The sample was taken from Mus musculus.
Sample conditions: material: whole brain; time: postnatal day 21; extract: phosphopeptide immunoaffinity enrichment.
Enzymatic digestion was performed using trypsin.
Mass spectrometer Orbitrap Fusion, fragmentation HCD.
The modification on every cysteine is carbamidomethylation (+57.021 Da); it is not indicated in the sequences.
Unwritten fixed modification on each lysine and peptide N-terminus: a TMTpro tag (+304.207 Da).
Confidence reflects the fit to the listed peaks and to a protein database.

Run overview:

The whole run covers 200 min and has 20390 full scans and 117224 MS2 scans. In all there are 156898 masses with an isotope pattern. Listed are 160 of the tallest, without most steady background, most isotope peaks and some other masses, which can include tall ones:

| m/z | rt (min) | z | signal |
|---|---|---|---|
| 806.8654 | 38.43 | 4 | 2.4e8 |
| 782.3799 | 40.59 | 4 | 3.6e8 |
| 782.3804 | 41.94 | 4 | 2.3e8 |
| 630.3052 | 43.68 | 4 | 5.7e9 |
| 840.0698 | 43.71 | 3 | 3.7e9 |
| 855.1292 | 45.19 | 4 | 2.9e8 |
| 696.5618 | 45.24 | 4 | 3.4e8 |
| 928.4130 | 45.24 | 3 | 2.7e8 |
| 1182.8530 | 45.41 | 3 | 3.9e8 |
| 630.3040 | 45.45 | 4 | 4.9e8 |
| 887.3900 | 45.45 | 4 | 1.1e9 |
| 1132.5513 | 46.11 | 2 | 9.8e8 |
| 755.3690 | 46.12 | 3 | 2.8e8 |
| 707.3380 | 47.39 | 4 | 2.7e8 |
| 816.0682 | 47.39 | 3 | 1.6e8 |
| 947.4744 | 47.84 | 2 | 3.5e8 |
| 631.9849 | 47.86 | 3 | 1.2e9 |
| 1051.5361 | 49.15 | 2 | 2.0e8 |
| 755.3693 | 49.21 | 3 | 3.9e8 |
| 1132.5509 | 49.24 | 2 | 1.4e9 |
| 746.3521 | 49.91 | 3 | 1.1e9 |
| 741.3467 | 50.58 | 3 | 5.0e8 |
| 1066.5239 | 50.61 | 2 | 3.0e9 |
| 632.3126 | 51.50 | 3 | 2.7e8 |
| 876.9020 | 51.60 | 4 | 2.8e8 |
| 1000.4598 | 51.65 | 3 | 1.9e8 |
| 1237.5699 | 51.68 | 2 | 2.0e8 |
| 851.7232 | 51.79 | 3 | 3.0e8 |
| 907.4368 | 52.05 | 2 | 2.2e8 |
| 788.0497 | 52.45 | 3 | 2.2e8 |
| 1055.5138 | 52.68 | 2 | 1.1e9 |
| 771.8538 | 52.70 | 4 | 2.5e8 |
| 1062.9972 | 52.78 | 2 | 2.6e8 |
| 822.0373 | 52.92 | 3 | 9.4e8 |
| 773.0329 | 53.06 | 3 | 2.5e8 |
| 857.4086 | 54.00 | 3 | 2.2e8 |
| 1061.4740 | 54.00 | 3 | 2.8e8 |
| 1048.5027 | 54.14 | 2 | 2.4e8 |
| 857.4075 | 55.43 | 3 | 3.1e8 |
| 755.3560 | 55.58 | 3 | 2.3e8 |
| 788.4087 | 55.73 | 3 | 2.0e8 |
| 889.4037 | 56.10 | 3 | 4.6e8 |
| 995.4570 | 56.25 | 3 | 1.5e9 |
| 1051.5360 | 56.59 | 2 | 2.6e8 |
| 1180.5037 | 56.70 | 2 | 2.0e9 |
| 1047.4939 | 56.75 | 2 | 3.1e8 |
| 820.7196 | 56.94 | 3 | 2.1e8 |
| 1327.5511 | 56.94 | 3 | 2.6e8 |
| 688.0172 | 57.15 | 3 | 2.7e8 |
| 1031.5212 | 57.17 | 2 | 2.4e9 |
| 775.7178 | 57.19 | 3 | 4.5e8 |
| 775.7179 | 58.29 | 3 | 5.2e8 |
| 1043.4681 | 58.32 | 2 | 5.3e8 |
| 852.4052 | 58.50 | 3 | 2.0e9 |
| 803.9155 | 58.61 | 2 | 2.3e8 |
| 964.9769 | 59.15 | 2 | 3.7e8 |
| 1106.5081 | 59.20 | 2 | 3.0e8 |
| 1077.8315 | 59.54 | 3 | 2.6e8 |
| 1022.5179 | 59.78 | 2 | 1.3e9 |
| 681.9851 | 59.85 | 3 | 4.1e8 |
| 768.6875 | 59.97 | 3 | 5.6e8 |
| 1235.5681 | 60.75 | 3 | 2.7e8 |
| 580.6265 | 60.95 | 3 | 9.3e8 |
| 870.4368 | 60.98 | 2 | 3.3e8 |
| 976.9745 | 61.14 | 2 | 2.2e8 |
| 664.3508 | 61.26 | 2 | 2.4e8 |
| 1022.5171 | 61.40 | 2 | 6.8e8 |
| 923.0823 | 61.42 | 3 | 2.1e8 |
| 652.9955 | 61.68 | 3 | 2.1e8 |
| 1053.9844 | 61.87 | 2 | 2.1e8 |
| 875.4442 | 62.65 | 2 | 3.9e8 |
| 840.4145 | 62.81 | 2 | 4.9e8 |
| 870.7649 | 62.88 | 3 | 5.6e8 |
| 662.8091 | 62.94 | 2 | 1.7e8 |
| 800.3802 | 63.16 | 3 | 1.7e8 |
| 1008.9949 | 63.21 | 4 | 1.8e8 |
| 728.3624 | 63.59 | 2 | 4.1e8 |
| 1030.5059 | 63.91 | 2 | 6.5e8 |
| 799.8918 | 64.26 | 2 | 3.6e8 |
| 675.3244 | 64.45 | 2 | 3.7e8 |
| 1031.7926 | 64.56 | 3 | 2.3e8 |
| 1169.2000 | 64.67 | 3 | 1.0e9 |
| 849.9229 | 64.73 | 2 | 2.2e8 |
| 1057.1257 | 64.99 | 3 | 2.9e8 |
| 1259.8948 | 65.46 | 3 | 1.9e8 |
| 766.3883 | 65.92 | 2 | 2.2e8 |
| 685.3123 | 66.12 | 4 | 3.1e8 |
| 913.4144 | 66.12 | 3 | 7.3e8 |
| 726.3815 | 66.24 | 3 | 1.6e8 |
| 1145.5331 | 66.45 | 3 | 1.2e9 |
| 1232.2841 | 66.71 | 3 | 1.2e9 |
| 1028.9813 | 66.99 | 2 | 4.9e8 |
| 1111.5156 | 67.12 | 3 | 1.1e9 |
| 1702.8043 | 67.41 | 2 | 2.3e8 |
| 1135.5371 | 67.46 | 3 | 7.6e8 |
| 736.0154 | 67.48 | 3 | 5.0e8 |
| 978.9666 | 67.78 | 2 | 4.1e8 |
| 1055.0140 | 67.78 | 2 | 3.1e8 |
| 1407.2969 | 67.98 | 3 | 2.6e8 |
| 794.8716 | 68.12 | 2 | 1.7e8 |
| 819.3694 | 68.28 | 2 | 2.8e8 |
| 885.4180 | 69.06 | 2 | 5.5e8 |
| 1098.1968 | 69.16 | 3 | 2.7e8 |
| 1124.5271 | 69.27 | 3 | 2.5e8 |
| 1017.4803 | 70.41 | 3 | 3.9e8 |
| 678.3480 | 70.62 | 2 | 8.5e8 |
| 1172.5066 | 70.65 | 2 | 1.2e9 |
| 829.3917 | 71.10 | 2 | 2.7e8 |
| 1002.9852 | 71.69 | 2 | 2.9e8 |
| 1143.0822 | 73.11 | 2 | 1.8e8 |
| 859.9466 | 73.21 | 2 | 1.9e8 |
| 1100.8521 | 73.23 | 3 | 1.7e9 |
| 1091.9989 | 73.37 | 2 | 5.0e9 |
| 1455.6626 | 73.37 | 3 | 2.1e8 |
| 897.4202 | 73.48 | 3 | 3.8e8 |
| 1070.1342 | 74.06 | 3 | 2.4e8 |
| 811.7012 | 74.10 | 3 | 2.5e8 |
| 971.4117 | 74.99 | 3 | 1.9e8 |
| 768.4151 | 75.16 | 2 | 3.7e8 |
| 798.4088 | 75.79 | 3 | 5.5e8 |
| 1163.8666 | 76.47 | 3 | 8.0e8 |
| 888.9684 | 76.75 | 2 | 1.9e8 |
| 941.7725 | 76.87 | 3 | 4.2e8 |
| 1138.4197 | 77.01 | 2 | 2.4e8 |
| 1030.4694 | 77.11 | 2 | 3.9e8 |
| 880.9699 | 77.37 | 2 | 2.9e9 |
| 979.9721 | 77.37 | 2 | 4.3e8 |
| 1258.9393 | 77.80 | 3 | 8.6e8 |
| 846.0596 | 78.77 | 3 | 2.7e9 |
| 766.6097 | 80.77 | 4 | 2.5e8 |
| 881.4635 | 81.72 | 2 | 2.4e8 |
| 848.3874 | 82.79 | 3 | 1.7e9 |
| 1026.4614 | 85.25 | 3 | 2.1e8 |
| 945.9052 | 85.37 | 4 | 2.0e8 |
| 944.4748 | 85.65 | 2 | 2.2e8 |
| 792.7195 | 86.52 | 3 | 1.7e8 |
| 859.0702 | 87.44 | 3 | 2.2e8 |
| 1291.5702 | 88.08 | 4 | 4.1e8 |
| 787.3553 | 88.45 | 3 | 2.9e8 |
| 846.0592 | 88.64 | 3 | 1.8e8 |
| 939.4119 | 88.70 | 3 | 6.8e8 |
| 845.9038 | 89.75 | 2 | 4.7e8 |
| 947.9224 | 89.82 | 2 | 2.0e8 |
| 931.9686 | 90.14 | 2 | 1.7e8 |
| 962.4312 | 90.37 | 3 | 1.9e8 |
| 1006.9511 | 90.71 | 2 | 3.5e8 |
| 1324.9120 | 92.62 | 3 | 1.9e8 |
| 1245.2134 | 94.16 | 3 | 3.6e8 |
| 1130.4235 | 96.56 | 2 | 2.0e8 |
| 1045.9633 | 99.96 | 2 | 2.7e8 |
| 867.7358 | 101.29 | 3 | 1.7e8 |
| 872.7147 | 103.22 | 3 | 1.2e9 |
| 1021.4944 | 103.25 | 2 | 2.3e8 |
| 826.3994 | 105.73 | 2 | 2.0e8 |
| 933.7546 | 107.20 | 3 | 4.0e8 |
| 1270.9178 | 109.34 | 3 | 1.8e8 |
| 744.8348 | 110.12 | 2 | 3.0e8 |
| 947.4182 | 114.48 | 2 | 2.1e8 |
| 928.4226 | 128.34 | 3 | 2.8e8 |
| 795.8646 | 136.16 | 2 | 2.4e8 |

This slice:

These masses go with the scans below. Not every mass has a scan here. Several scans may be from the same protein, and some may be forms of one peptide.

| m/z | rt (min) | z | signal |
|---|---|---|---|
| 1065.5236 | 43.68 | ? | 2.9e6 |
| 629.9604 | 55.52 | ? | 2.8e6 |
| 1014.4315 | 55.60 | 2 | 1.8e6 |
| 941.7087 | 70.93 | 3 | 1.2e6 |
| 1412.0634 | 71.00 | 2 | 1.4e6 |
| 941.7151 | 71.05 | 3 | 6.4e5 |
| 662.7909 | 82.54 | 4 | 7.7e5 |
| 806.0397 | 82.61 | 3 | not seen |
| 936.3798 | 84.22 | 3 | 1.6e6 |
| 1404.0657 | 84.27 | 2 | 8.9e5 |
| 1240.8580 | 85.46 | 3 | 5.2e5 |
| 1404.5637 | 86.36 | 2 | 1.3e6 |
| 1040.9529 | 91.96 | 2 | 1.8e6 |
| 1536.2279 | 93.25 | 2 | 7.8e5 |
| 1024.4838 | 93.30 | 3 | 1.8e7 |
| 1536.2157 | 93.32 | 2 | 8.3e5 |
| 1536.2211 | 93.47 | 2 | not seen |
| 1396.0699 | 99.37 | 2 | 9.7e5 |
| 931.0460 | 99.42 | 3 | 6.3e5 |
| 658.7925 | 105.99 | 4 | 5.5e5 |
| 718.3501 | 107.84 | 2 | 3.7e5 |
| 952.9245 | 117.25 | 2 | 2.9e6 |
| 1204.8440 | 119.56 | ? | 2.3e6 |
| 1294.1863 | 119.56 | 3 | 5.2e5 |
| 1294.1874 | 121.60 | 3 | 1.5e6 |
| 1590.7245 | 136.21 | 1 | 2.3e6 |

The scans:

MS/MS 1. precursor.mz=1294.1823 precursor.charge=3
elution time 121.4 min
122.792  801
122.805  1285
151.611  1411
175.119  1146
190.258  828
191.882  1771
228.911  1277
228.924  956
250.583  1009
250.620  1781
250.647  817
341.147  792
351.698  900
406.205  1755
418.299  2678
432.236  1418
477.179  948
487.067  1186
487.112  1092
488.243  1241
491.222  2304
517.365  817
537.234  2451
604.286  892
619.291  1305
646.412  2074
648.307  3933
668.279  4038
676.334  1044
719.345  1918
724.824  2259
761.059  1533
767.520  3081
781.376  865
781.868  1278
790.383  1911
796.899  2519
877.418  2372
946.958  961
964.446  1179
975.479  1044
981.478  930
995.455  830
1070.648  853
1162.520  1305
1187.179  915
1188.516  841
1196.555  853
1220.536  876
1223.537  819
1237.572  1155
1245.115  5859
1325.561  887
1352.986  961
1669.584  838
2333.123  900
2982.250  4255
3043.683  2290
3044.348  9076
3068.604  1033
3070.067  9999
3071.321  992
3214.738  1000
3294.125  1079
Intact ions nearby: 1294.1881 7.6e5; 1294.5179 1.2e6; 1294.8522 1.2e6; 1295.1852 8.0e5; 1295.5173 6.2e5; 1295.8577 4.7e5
Suggested sequence: RGS[+79.9663]DASDFDLLETQSACSDT[+79.9663]S[+79.9663]ESSAAGGQGSSR - 25%; else RGS[+79.9663]DASDFDLLETQSACS[+79.9663]DTS[+79.9663]ESSAAGGQGSSR - 25%; else RGS[+79.9663]DASDFDLLETQS[+79.9663]ACSDTS[+79.9663]ESSAAGGQGSSR - 20%; else RGS[+79.9663]DASDFDLLET[+79.9663]QSACSDTS[+79.9663]ESSAAGGQGSSR - 10%; else none of these - 20%
The fragments leave the site open.
From: Microtubule-actin cross-linking factor 1, isoforms 1/2/3/4 (Macf1, Q9QXZ0), if the peptide is right
Identified fragments, taking the likeliest candidate: {"175.119": "y1", "351.698": "b4-H3PO4++", "406.205": "y4", "488.243": "b7-H3PO4++", "537.234": "b7++", "619.291": "b9-H3PO4++", "648.307": "y7", "668.279": "b9++", "719.345": "y8", "724.824": "b10++", "790.383": "y9", "796.899": "b12-H3PO4++", "877.418": "y10", "964.446": "y11", "975.479": "b7-H3PO4", "1162.520": "y13-H3PO4", "1220.536": "b8", "1237.572": "b9-H3PO4"}

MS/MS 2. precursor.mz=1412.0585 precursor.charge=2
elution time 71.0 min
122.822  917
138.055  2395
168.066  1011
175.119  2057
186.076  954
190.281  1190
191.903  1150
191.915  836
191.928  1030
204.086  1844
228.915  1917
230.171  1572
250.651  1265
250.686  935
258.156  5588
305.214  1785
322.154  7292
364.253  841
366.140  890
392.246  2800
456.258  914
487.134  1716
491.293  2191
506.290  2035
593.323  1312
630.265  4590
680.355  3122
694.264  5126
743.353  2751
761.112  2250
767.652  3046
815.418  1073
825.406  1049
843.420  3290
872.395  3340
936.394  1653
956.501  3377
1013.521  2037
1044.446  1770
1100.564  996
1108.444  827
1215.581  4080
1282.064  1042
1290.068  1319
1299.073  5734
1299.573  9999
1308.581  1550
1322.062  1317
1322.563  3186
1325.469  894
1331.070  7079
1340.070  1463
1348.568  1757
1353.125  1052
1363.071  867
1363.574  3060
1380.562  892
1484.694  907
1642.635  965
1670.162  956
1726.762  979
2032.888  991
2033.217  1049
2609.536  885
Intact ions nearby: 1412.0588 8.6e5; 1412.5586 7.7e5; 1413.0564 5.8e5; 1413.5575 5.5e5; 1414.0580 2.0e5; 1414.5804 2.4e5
Suggested sequence: SNSSYLGSDEM[+15.9949]GS[+79.9663]GDELPCDM[+15.9949]R - 98%
From: Phosphatidylinositol 3,4,5-trisphosphate-dependent Rac exchanger 1 protein (Prex1, Q69ZK0)
Identified fragments: {"175.119": "y1", "258.156": "y2-CH4SO", "305.214": "intact tag", "322.154": "y2", "364.253": "a1", "392.246": "b1", "506.290": "b2", "593.323": "b3", "630.265": "y5-CH4SO", "680.355": "b4", "694.264": "y5", "743.353": "y6-CH4SO", "815.418": "a5", "825.406": "b5-H2O", "843.420": "b5", "872.395": "y7-CH4SO", "936.394": "y7", "956.501": "b6", "1013.521": "b7", "1044.446": "y9-CH4SO", "1100.564": "b8", "1108.444": "y9", "1215.581": "b9", "1363.071": "prec-H3PO4++", "1484.694": "b12-CH4SO"}

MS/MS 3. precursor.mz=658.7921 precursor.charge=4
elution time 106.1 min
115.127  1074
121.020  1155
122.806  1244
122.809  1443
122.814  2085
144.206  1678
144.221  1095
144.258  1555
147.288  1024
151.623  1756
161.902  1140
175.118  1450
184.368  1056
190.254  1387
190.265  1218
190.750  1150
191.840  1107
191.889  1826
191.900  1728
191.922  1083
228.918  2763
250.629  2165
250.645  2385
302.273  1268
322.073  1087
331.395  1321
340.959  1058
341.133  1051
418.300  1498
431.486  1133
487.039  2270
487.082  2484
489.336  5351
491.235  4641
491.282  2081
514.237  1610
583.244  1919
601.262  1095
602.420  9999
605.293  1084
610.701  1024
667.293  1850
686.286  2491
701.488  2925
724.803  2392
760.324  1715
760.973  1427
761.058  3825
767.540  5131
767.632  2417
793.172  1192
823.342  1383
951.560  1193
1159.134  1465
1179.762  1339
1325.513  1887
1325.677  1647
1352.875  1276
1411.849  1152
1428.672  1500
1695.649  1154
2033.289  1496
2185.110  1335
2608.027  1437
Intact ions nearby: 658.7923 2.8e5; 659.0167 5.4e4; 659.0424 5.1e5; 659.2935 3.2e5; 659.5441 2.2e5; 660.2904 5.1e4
Suggested sequence: LALVTDADS[+79.9663]VAS[+79.9663]AMHGDSHDR - 60%; else LALVT[+79.9663]DADSVAS[+79.9663]AMHGDSHDR - 25%; else none of these - 15%
The fragments leave the site open.
From: Isoform 2 of Mechanosensitive cation channel TMEM63B (Tmem63b, Q3TWI9-2)
Identified fragments, taking the likeliest candidate: {"175.118": "y1", "418.300": "b1", "489.336": "b2", "514.237": "y4", "583.244": "y11-H3PO4++", "602.420": "b3", "686.286": "y6", "701.488": "b4", "823.342": "y7"}

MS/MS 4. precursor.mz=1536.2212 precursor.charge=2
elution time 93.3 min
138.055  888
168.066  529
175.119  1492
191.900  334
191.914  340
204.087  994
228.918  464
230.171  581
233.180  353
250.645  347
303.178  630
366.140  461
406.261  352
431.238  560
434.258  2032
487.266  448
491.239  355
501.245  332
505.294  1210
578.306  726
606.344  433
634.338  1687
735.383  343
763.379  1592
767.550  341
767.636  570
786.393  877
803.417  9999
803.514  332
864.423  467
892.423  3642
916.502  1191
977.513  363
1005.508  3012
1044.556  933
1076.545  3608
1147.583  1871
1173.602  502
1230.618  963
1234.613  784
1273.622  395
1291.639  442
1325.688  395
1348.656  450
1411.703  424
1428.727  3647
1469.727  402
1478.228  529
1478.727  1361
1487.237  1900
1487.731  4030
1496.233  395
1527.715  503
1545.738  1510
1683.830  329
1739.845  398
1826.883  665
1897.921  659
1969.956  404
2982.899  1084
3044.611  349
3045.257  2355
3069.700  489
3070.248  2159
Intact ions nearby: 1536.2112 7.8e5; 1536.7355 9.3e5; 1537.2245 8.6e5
Suggested sequence: EAEEELAASGGQS[+79.9663]PTGEQIPQFQQR - 99%
From: Microtubule-actin cross-linking factor 1, isoforms 1/2/3/4 (Macf1, Q9QXZ0)
Identified fragments: {"175.119": "y1", "303.178": "y2", "406.261": "a1", "431.238": "y3", "434.258": "b1", "501.245": "internal-PQFQ", "505.294": "b2", "578.306": "y4", "606.344": "a3", "634.338": "b3", "735.383": "a4", "763.379": "b4", "786.393": "y6-NH3", "803.417": "y6", "864.423": "a5", "892.423": "b5", "916.502": "y7", "977.513": "a6", "1005.508": "b6", "1044.556": "y8", "1076.545": "b7", "1147.583": "b8", "1173.602": "y9", "1230.618": "y10", "1234.613": "b9", "1273.622": "b10-H2O", "1291.639": "b10", "1348.656": "b11", "1411.703": "y12-NH3", "1428.727": "y12", "1487.237": "prec-H3PO4++", "1487.731": "prec-H3PO4++ isotope", "1527.715": "prec-NH3++", "1545.738": "b13-H3PO4", "1739.845": "y16-H3PO4", "1826.883": "y17-H3PO4", "1897.921": "y18-H3PO4"}

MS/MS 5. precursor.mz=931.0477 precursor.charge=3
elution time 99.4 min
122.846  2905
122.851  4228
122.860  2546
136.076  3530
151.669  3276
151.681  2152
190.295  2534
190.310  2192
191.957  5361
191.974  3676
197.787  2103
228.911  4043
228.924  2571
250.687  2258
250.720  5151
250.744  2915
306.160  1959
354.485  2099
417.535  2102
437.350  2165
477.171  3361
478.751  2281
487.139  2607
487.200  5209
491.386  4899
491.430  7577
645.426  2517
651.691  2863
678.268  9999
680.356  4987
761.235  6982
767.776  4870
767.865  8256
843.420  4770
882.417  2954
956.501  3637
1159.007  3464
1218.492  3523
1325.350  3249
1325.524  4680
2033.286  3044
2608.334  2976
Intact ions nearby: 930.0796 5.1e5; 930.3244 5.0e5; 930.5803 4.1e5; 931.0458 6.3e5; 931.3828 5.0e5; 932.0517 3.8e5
Compared with scan 2, the neutral mass is about 31.98 Da lighter. Recurring here: scan 2's b4, b5 and b6.
Suggested sequence: SNSSYLGSDEMGS[+79.9663]GDELPCDMR - 80%; else SNSSYLGS[+79.9663]DEMGSGDELPCDMR - 5%
The fragments leave the site open.
From: Phosphatidylinositol 3,4,5-trisphosphate-dependent Rac exchanger 1 protein (Prex1, Q69ZK0)
Identified fragments, taking the likeliest candidate: {"136.076": "immonium Y", "306.160": "y2", "678.268": "y5", "680.356": "b4", "843.420": "b5", "956.501": "b6", "1218.492": "y11-H3PO4"}

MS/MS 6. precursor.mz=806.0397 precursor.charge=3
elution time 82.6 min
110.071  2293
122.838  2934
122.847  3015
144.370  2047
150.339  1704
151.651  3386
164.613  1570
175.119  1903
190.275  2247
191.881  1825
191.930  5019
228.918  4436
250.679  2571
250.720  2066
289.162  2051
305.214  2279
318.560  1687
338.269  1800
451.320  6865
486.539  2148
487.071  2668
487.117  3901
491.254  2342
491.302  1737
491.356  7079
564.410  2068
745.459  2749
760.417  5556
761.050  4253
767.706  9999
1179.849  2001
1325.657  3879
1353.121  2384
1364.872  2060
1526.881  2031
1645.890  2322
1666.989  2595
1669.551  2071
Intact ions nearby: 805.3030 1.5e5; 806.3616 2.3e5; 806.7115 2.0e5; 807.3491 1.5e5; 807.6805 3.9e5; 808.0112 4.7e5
Suggested sequence: no peptide assigned

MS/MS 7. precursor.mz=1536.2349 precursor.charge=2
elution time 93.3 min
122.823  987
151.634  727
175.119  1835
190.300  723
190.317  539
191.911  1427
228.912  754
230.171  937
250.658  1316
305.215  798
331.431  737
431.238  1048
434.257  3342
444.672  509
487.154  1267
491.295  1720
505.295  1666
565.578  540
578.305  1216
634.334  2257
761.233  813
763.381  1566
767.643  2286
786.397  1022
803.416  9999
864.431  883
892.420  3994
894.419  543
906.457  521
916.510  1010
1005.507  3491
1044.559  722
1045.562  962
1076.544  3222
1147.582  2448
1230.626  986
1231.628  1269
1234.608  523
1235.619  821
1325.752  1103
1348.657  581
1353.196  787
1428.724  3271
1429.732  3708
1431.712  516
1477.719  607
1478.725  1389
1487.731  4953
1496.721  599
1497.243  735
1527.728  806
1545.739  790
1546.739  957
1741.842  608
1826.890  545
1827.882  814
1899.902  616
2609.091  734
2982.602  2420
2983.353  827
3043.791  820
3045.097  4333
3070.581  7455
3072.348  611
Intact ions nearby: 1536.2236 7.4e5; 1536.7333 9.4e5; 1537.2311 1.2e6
Same precursor as scan 4 and at about the same time. Recurring here: that scan's y1, y3, y4, y6, y7, y8, y10 and y12.
Suggested sequence: EAEEELAASGGQS[+79.9663]PTGEQIPQFQQR - 90%
From: Microtubule-actin cross-linking factor 1, isoforms 1/2/3/4 (Macf1, Q9QXZ0)
Identified fragments: {"175.119": "y1", "305.215": "intact tag", "431.238": "y3", "434.257": "b1", "505.295": "b2", "578.305": "y4", "634.334": "b3", "763.381": "b4", "786.397": "y6-NH3", "803.416": "y6", "864.431": "a5", "892.420": "b5", "916.510": "y7", "1005.507": "b6", "1044.559": "y8", "1076.544": "b7", "1147.582": "b8", "1230.626": "y10", "1231.628": "y10 isotope", "1234.608": "b9", "1348.657": "b11", "1428.724": "y12", "1429.732": "y12 isotope", "1545.739": "b13-H3PO4", "1546.739": "b13-H3PO4 isotope", "1826.890": "y17-H3PO4", "1827.882": "y17-H3PO4 isotope"}

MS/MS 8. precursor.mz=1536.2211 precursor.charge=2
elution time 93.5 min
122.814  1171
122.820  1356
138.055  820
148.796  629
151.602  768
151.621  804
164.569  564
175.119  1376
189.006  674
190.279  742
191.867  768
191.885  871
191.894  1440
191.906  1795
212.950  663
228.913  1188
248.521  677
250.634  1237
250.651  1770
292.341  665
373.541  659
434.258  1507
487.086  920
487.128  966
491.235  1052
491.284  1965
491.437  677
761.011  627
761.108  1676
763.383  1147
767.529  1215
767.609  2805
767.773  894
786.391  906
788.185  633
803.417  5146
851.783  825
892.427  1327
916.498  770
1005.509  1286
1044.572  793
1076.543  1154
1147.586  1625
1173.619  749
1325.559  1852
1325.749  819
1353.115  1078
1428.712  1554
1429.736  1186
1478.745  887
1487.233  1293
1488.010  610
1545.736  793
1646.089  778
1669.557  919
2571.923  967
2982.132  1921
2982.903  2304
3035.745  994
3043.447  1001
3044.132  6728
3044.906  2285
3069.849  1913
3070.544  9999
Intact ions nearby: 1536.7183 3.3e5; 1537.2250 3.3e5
Same precursor as scan 4 and at about the same time. Shared peaks include scan 4's b7, b8, y1, y6, y7, y8, y9 and y12.
Suggested sequence: EAEEELAASGGQS[+79.9663]PTGEQIPQFQQR - 80%; else EAEEELAAS[+79.9663]GGQSPTGEQIPQFQQR - 15%
The fragments leave the site open.
From: Microtubule-actin cross-linking factor 1, isoforms 1/2/3/4 (Macf1, Q9QXZ0)
Identified fragments, taking the likeliest candidate: {"175.119": "y1", "434.258": "b1", "763.383": "b4", "786.391": "y6-NH3", "803.417": "y6", "892.427": "b5", "916.498": "y7", "1005.509": "b6", "1044.572": "y8", "1076.543": "b7", "1147.586": "b8", "1173.619": "y9", "1428.712": "y12", "1487.233": "prec-H3PO4++", "1545.736": "b13-H3PO4"}

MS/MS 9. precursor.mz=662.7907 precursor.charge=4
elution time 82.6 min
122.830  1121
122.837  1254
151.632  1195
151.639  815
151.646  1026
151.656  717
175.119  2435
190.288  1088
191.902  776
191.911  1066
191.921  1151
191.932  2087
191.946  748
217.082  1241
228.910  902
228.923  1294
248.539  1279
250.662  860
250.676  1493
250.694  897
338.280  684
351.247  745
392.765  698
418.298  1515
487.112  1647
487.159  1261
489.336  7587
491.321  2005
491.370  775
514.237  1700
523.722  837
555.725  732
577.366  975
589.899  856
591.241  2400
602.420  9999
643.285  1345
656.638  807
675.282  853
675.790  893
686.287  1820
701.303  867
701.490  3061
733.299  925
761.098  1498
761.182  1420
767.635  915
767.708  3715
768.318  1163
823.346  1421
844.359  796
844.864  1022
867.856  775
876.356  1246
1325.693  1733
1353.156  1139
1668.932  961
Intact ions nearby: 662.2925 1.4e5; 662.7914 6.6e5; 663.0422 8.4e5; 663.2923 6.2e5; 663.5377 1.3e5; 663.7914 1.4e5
Suggested sequence: LALVT[+79.9663]DADSVAS[+79.9663]AM[+15.9949]HGDSHDR - 55%; else LALVTDADS[+79.9663]VAS[+79.9663]AM[+15.9949]HGDSHDR - 45%
The fragments leave the site open.
From: Isoform 2 of Mechanosensitive cation channel TMEM63B (Tmem63b, Q3TWI9-2)
Identified fragments, taking the likeliest candidate: {"175.119": "y1", "418.298": "b1", "489.336": "b2", "514.237": "y4", "555.725": "y10-H3PO4++", "591.241": "y11-H3PO4++", "602.420": "b3", "686.287": "y6", "701.490": "b4", "823.346": "y7"}

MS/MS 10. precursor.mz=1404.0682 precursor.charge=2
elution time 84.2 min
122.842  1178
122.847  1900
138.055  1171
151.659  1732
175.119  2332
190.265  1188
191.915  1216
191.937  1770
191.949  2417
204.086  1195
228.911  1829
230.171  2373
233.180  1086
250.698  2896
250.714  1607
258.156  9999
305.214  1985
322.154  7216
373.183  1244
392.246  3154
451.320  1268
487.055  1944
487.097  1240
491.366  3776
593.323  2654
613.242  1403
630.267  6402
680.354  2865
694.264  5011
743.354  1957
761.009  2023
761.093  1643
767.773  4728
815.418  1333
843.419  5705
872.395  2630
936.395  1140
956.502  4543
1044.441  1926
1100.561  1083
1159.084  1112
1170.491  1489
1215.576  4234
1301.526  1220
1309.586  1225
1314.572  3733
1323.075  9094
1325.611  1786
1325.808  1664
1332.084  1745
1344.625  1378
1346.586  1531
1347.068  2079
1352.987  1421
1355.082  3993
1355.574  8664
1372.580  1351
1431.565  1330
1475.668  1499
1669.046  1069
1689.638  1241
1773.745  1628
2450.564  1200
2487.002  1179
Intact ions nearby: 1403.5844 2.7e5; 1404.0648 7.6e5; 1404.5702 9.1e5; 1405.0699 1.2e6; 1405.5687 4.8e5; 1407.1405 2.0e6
Compared with scan 2, the neutral mass is about 15.98 Da lighter. The peaks in common include scan 2's b5, b6, b8, b9, y1, y2, y5 and y7.
Suggested sequence: SNSSYLGSDEMGS[+79.9663]GDELPCDM[+15.9949]R - 99%
From: Phosphatidylinositol 3,4,5-trisphosphate-dependent Rac exchanger 1 protein (Prex1, Q69ZK0)
Identified fragments: {"175.119": "y1", "258.156": "y2-CH4SO", "305.214": "intact tag", "322.154": "y2", "373.183": "y3-CH4SO", "392.246": "b1", "593.323": "b3", "630.267": "y5-CH4SO", "680.354": "b4", "694.264": "y5", "743.354": "y6-CH4SO", "815.418": "a5", "843.419": "b5", "872.395": "y7-CH4SO", "936.395": "y7", "956.502": "b6", "1044.441": "y9-CH4SO", "1100.561": "b8", "1215.576": "b9", "1344.625": "b10", "1355.082": "prec-H3PO4++", "1355.574": "prec-H3PO4++ isotope", "1475.668": "b11", "1773.745": "b15-H3PO4"}

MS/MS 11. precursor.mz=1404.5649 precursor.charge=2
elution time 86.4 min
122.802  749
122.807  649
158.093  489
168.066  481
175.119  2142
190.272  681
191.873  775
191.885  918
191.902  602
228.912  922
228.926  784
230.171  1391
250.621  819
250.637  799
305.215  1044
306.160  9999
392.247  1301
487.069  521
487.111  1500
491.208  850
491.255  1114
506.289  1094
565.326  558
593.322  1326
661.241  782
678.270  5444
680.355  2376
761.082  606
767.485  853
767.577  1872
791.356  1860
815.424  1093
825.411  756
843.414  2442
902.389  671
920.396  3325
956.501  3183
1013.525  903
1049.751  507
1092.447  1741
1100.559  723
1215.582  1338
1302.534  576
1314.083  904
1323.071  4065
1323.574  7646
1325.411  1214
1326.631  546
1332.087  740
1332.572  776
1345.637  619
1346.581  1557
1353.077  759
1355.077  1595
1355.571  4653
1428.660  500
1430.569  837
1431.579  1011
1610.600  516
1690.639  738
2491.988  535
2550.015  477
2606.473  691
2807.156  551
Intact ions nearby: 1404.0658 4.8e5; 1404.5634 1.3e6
Suggested sequence: SNSSYLGSDEM[+15.9949]GS[+79.9663]GDELPCDMR isolated at M+1 - 99%
From: Phosphatidylinositol 3,4,5-trisphosphate-dependent Rac exchanger 1 protein (Prex1, Q69ZK0)
Identified fragments: {"158.093": "y1-NH3", "175.119": "y1", "305.215": "intact tag", "306.160": "y2", "392.247": "b1", "506.289": "b2", "565.326": "a3", "593.322": "b3", "661.241": "y5-NH3", "678.270": "y5", "680.355": "b4", "791.356": "y6", "815.424": "a5", "825.411": "b5-H2O", "843.414": "b5", "902.389": "y7-H2O", "920.396": "y7", "956.501": "b6", "1013.525": "b7", "1092.447": "y9", "1100.559": "b8", "1215.582": "b9", "1355.077": "prec-H3PO4++", "1355.571": "prec-H3PO4++ isotope"}

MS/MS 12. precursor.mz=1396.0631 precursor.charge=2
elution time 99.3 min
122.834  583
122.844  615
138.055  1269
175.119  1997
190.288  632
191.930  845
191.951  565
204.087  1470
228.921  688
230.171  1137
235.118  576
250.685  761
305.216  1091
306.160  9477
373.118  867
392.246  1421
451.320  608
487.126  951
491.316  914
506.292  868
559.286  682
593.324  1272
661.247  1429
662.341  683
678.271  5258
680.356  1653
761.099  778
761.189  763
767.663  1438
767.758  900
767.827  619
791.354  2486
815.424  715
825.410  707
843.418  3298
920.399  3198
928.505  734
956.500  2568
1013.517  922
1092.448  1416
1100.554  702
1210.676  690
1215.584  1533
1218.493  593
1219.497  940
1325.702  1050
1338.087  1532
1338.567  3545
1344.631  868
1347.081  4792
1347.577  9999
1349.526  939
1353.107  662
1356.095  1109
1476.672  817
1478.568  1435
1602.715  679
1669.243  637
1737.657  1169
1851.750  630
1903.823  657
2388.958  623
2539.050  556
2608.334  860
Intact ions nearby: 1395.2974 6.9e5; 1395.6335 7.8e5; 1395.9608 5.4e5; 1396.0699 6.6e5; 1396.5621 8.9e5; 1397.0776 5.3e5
Relative to scan 10, the neutral mass is about 16.01 Da lighter. The peaks in common include that scan's b3, b4, b5, b6, b8, b9, b10 and y1. Moved by the same mass: scan 10's y7 to 920.399.
Suggested sequence: SNSSYLGSDEMGS[+79.9663]GDELPCDMR - 99%
From: Phosphatidylinositol 3,4,5-trisphosphate-dependent Rac exchanger 1 protein (Prex1, Q69ZK0)
Identified fragments: {"175.119": "y1", "305.216": "intact tag", "306.160": "y2", "373.118": "internal-PCD", "392.246": "b1", "506.292": "b2", "593.324": "b3", "661.247": "y5-NH3", "662.341": "b4-H2O", "678.271": "y5", "680.356": "b4", "791.354": "y6", "815.424": "a5", "825.410": "b5-H2O", "843.418": "b5", "920.399": "y7", "928.505": "a6", "956.500": "b6", "1013.517": "b7", "1092.448": "y9", "1100.554": "b8", "1215.584": "b9", "1218.493": "y11-H3PO4", "1344.631": "b10", "1347.081": "prec-H3PO4++", "1347.577": "prec-H3PO4++ isotope", "1349.526": "y12-H3PO4", "1478.568": "y13-H3PO4", "1737.657": "y16-H3PO4"}

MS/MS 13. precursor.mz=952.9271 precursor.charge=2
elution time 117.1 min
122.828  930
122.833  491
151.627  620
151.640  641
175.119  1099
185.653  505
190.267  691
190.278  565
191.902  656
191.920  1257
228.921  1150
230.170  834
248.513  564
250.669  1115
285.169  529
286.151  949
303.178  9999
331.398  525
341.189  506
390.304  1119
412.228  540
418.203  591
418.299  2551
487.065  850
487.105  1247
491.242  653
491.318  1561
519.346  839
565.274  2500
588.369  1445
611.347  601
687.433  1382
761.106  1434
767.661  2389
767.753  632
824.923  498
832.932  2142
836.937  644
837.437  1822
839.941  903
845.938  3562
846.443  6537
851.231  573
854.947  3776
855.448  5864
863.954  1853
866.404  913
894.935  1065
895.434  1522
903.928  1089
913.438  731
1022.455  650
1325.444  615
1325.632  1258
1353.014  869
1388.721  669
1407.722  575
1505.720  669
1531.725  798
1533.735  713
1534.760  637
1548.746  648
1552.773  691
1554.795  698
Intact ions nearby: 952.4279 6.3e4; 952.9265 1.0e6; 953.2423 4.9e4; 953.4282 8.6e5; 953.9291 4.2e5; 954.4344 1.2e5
Suggested sequence: LTS[+79.9663]VSS[+79.9663]SVDFDQR - 55%; else LTS[+79.9663]VS[+79.9663]SSVDFDQR - 35%
The fragments leave the site open.
From: Isoform 2 of Mechanosensitive cation channel TMEM63B (Tmem63b, Q3TWI9-2) (or a close relative)
Identified fragments, taking the likeliest candidate: {"175.119": "y1", "285.169": "y2-H2O", "286.151": "y2-NH3", "303.178": "y2", "390.304": "a1", "418.203": "y3", "418.299": "b1", "519.346": "b2", "565.274": "y4", "588.369": "b3-H3PO4", "687.433": "b4-H3PO4", "866.404": "y7", "903.928": "prec-H3PO4++", "1022.455": "y9-H3PO4"}

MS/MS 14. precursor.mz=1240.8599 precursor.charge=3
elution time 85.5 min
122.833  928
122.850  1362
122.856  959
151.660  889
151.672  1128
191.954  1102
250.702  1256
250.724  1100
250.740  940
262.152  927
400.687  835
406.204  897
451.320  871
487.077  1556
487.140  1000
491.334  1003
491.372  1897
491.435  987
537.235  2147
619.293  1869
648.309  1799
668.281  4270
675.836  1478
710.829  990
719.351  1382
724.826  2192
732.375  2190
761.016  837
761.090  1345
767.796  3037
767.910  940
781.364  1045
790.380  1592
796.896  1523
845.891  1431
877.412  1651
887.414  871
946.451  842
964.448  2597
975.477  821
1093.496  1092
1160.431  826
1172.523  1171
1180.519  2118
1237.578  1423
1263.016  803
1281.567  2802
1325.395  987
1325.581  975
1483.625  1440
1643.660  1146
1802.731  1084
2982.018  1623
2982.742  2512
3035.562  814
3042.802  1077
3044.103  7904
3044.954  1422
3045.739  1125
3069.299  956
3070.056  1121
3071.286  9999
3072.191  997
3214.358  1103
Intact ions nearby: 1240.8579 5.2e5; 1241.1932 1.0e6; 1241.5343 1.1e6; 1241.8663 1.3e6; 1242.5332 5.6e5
Suggested sequence: RGS[+79.9663]DASDFDLLETQSACSDTSESSAAGGQGSSR - 80%; else RGSDAS[+79.9663]DFDLLETQSACSDTSESSAAGGQGSSR - 20%
The fragments leave the site open.
From: Microtubule-actin cross-linking factor 1, isoforms 1/2/3/4 (Macf1, Q9QXZ0)
Identified fragments, taking the likeliest candidate: {"262.152": "y2", "400.687": "b4++", "406.204": "y4", "537.235": "b7++", "619.293": "b9-H3PO4++", "648.309": "y7", "668.281": "b9++", "675.836": "b10-H3PO4++", "719.351": "y8", "724.826": "b10++", "732.375": "b11-H3PO4++", "781.364": "b11++", "790.380": "y9", "796.896": "b12-H3PO4++", "845.891": "b12++", "877.412": "y10", "887.414": "b13-H2O++", "946.451": "y11-H2O", "964.448": "y11", "975.477": "b7-H3PO4", "1093.496": "y12", "1180.519": "y13", "1237.578": "b9-H3PO4", "1281.567": "y14", "1483.625": "y16", "1643.660": "y17"}

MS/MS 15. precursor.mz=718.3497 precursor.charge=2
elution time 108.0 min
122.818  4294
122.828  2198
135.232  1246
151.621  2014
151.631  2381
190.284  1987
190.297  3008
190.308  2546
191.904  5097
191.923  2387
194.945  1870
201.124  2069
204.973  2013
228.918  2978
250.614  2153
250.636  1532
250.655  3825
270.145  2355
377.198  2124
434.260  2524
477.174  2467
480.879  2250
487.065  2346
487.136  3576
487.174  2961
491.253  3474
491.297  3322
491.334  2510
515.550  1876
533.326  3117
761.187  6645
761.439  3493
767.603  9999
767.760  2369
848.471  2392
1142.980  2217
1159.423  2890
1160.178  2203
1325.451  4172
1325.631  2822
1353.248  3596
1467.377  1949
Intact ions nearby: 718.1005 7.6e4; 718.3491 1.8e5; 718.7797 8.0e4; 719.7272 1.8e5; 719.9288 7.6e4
Suggested sequence: EVLDSTT[+79.9663]SSL - 25%; else EVLDSTTS[+79.9663]SL - 20%; else EVLDSTTSS[+79.9663]L - 20%; else EVLDST[+79.9663]TSSL - 20%
The fragments leave the site open.
From: Metabotropic glutamate receptor 3 (Grm3, Q9QYS2)
Identified fragments, taking the likeliest candidate: {"201.124": "y2-H2O", "434.260": "b1", "487.174": "y4", "533.326": "b2", "761.439": "b4", "848.471": "b5"}

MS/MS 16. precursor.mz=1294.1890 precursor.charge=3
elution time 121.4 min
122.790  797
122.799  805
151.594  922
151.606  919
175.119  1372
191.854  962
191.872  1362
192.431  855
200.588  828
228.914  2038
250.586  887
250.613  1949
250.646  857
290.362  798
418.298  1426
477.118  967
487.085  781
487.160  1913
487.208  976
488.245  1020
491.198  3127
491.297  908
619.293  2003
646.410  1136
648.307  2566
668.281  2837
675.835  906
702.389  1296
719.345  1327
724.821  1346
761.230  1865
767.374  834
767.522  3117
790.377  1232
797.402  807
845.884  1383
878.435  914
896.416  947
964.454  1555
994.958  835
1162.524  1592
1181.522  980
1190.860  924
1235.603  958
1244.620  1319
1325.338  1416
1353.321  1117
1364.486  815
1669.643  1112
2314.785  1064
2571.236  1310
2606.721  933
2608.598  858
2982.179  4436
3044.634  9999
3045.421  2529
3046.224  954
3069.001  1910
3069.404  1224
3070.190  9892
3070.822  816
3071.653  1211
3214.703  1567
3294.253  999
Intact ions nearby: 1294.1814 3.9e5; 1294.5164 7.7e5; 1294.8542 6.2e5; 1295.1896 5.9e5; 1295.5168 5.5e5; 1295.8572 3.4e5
Suggested sequence: RGS[+79.9663]DASDFDLLETQS[+79.9663]ACSDTS[+79.9663]ESSAAGGQGSSR - 40%; else RGS[+79.9663]DASDFDLLETQS[+79.9663]ACS[+79.9663]DTSESSAAGGQGSSR - 15%; else RGS[+79.9663]DASDFDLLETQS[+79.9663]ACSDT[+79.9663]SESSAAGGQGSSR - 10%; else RGSDAS[+79.9663]DFDLLETQS[+79.9663]ACS[+79.9663]DTSESSAAGGQGSSR - 5%; else none of these - 30%
The fragments leave the site open.
From: Microtubule-actin cross-linking factor 1, isoforms 1/2/3/4 (Macf1, Q9QXZ0), if the peptide is right
Identified fragments, taking the likeliest candidate: {"175.119": "y1", "488.245": "b7-H3PO4++", "619.293": "b9-H3PO4++", "648.307": "y7", "668.281": "b9++", "675.835": "b10-H3PO4++", "702.389": "b4-H3PO4", "719.345": "y8", "724.821": "b10++", "790.377": "y9", "845.884": "b12++", "896.416": "b13++", "964.454": "y11", "994.958": "b15-H3PO4++", "1162.524": "y13-H3PO4"}

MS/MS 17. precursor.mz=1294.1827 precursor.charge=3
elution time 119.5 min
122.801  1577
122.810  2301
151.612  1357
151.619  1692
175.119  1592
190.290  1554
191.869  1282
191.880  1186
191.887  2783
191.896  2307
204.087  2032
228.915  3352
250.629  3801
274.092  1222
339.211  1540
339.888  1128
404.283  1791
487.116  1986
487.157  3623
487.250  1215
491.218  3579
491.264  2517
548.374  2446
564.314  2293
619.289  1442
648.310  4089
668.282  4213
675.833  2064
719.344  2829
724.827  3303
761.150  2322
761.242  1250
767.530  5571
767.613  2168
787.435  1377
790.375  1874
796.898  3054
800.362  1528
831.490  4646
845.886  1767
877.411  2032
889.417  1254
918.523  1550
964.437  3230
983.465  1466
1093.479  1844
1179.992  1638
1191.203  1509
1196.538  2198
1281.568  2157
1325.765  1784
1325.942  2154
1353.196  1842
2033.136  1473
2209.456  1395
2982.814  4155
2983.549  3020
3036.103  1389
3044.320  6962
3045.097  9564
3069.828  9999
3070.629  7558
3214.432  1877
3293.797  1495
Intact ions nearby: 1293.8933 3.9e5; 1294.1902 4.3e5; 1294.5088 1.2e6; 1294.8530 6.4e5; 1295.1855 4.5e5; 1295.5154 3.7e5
Suggested sequence: RGS[+79.9663]DASDFDLLETQS[+79.9663]ACS[+79.9663]DTSESSAAGGQGSSR - 50%; else RGS[+79.9663]DASDFDLLET[+79.9663]QSACS[+79.9663]DTSESSAAGGQGSSR - 15%; else RGS[+79.9663]DASDFDLLET[+79.9663]QS[+79.9663]ACSDTSESSAAGGQGSSR - 15%; else none of these - 20%
The fragments leave the site open.
From: Microtubule-actin cross-linking factor 1, isoforms 1/2/3/4 (Macf1, Q9QXZ0), if the peptide is right
Identified fragments, taking the likeliest candidate: {"175.119": "y1", "619.289": "b9-H3PO4++", "648.310": "y7", "668.282": "b9++", "675.833": "b10-H3PO4++", "719.344": "y8", "724.827": "b10++", "790.375": "y9", "796.898": "b12-H3PO4++", "800.362": "b4", "845.886": "b12++", "877.411": "y10", "964.437": "y11", "1093.479": "y12", "1281.568": "y14"}

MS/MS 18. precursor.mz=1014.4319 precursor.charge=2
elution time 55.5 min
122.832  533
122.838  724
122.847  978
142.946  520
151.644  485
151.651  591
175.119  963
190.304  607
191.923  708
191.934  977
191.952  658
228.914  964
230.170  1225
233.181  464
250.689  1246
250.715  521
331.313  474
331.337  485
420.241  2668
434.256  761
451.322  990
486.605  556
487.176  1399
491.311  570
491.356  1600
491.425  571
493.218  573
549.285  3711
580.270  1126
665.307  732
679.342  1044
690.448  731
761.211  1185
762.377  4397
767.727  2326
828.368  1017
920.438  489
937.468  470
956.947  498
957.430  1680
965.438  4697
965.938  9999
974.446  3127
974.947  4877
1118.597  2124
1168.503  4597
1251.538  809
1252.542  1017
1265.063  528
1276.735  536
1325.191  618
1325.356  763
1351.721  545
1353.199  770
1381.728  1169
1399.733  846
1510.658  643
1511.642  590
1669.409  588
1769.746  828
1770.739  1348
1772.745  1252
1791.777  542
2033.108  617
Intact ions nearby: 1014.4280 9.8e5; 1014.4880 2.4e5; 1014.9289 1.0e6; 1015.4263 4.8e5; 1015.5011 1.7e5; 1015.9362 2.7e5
Suggested sequence: DCVT[+79.9663]PNEYTAACSR - 99%
From: Vacuolar protein sorting-associated protein 28 homolog (Vps28, Q9D1C8)
Identified fragments: {"175.119": "y1", "420.241": "b1", "493.218": "y4", "580.270": "b2", "665.307": "y6", "679.342": "b3", "762.377": "b4-H3PO4", "828.368": "y7", "965.438": "prec-H3PO4++", "965.938": "prec-H3PO4++ isotope", "1168.503": "y10", "1251.538": "y11-H3PO4", "1252.542": "y11-H3PO4 isotope"}

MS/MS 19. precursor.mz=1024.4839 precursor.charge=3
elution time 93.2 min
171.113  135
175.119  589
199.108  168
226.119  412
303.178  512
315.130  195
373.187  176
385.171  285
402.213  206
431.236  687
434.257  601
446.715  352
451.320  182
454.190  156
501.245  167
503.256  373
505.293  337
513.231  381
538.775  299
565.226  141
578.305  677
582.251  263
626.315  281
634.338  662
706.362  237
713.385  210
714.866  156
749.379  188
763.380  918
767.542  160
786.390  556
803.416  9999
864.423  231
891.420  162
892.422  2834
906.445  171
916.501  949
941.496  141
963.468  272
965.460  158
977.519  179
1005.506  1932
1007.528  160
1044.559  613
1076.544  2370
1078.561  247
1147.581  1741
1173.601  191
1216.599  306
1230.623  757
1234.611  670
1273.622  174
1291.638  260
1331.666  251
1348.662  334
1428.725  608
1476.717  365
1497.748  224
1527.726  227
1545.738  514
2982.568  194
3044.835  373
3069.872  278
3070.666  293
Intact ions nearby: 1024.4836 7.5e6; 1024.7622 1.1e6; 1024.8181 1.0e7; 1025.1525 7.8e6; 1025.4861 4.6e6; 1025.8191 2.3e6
Same neutral mass as scan 4, in a different charge state and at about the same time. The peaks in common include that scan's y3, y4, y6, y7, y8, y9, y10 and y12.
Suggested sequence: EAEEELAASGGQS[+79.9663]PTGEQIPQFQQR - 99%
From: Microtubule-actin cross-linking factor 1, isoforms 1/2/3/4 (Macf1, Q9QXZ0)
Identified fragments: {"171.113": "internal-PT-CO", "175.119": "y1", "199.108": "internal-PT", "226.119": "internal-PQ", "303.178": "y2", "315.130": "internal-GEQ", "373.187": "internal-PQF", "385.171": "internal-PTGE", "402.213": "y6++", "431.236": "y3", "434.257": "b1", "501.245": "internal-PQFQ", "505.293": "b2", "513.231": "internal-PTGEQ", "578.305": "y4", "626.315": "internal-PTGEQI", "634.338": "b3", "706.362": "y5", "714.866": "y12++", "749.379": "y13-H3PO4++", "763.380": "b4", "786.390": "y6-NH3", "803.416": "y6", "864.423": "a5", "892.422": "b5", "916.501": "y7", "1005.506": "b6", "1044.559": "y8", "1076.544": "b7", "1147.581": "b8", "1173.601": "y9", "1216.599": "b9-H2O", "1230.623": "y10", "1234.611": "b9", "1273.622": "b10-H2O", "1291.638": "b10", "1331.666": "y11", "1348.662": "b11", "1428.725": "y12", "1476.717": "b12", "1497.748": "y13-H3PO4", "1545.738": "b13-H3PO4"}

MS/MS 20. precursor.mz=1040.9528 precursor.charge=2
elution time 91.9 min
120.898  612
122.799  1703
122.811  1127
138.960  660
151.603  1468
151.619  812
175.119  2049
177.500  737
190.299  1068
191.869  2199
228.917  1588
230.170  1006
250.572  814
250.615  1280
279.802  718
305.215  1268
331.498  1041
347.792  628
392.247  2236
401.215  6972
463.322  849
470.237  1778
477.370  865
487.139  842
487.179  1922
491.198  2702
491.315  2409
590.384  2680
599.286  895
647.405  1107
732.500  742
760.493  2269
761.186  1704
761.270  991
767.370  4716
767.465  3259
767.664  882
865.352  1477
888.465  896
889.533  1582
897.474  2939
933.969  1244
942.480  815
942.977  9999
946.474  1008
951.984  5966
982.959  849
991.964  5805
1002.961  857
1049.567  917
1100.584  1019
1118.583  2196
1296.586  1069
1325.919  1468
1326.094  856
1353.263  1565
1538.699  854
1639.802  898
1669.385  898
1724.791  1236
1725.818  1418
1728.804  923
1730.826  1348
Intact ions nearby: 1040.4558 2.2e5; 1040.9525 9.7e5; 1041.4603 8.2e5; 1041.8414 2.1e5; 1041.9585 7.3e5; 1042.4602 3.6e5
Suggested sequence: SVVGIECS[+79.9663]PAES[+79.9663]PER - 99%
From: Microtubule-actin cross-linking factor 1, isoforms 1/2/3/4 (Macf1, Q9QXZ0)
Identified fragments: {"175.119": "y1", "305.215": "intact tag", "392.247": "b1", "401.215": "y3", "463.322": "a2", "470.237": "y4-H3PO4", "491.315": "b2", "590.384": "b3", "599.286": "y5-H3PO4", "647.405": "b4", "732.500": "a5", "760.493": "b5", "767.370": "y7-H3PO4", "865.352": "y7", "889.533": "b6", "991.964": "prec-H3PO4++", "1049.567": "b7", "1118.583": "b8-H3PO4"}

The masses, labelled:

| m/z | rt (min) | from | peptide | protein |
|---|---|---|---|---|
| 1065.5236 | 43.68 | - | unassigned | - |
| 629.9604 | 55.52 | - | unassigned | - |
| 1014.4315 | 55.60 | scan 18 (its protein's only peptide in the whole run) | DCVT[+79.9663]PNEYTAACSR | Vps28 (rests on one peptide) |
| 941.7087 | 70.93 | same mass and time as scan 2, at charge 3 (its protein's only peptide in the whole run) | SNSSYLGSDEM[+15.9949]GS[+79.9663]GDELPCDM[+15.9949]R | Prex1 (rests on one peptide) |
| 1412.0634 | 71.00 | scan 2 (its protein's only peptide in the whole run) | SNSSYLGSDEM[+15.9949]GS[+79.9663]GDELPCDM[+15.9949]R | Prex1 (rests on one peptide) |
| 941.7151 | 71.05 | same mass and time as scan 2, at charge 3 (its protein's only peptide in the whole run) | SNSSYLGSDEM[+15.9949]GS[+79.9663]GDELPCDM[+15.9949]R | Prex1 (rests on one peptide) |
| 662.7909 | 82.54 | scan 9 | LALVT[+79.9663]DADSVAS[+79.9663]AM[+15.9949]HGDSHDR (site uncertain) | Tmem63b |
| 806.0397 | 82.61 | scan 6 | unassigned | - |
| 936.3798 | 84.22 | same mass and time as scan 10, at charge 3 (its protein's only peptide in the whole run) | SNSSYLGSDEMGS[+79.9663]GDELPCDM[+15.9949]R | Prex1 (rests on one peptide) |
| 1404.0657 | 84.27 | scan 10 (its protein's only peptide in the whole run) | SNSSYLGSDEMGS[+79.9663]GDELPCDM[+15.9949]R | Prex1 (rests on one peptide) |
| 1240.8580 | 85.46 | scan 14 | RGS[+79.9663]DASDFDLLETQSACSDTSESSAAGGQGSSR (site uncertain) | Macf1 |
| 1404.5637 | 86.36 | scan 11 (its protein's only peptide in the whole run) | SNSSYLGSDEM[+15.9949]GS[+79.9663]GDELPCDMR isolated at M+1 | Prex1 (rests on one peptide) |
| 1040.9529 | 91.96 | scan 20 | SVVGIECS[+79.9663]PAES[+79.9663]PER | Macf1 |
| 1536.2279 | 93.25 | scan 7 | EAEEELAASGGQS[+79.9663]PTGEQIPQFQQR | Macf1 |
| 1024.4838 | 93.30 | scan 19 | EAEEELAASGGQS[+79.9663]PTGEQIPQFQQR | Macf1 |
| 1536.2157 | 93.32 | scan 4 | EAEEELAASGGQS[+79.9663]PTGEQIPQFQQR | Macf1 |
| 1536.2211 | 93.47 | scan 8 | EAEEELAASGGQS[+79.9663]PTGEQIPQFQQR (site uncertain) | Macf1 |
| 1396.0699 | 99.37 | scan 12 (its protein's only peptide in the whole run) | SNSSYLGSDEMGS[+79.9663]GDELPCDMR | Prex1 (rests on one peptide) |
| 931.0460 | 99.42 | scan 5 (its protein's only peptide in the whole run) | SNSSYLGSDEMGS[+79.9663]GDELPCDMR (site uncertain) | Prex1 (rests on one peptide) |
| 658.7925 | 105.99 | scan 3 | LALVTDADS[+79.9663]VAS[+79.9663]AMHGDSHDR (site uncertain) | Tmem63b |
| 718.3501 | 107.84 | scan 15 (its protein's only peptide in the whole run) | EVLDSTT[+79.9663]SSL (site uncertain) | Grm3 (rests on one peptide) |
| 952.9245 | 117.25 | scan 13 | LTS[+79.9663]VSS[+79.9663]SVDFDQR (site uncertain) | Tmem63b (or a close relative) |
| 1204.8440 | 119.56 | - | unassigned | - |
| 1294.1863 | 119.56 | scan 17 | RGS[+79.9663]DASDFDLLETQS[+79.9663]ACS[+79.9663]DTSESSAAGGQGSSR (only a guess) | Macf1, if the peptide is right |
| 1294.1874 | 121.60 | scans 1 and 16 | RGS[+79.9663]DASDFDLLETQS[+79.9663]ACSDTS[+79.9663]ESSAAGGQGSSR (only a guess) | Macf1, if the peptide is right |
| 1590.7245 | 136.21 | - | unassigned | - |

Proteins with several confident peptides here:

- Scans 3, 9 and 13: 2 peptides of Isoform 2 of Mechanosensitive cation channel TMEM63B (Tmem63b, Q3TWI9-2). These scans cover residues 72-92 and 96-108 of its 819 residues. 1 of the peptides could also come from a close relative.
- Scans 4, 7, 8, 14, 19 and 20: 3 peptides of Microtubule-actin cross-linking factor 1, isoforms 1/2/3/4 (Macf1, Q9QXZ0). These scans cover residues 2070-2084, 5539-5563 and 7294-7326 of its 7354 residues. Scans 1, 16 and 17 may belong here too.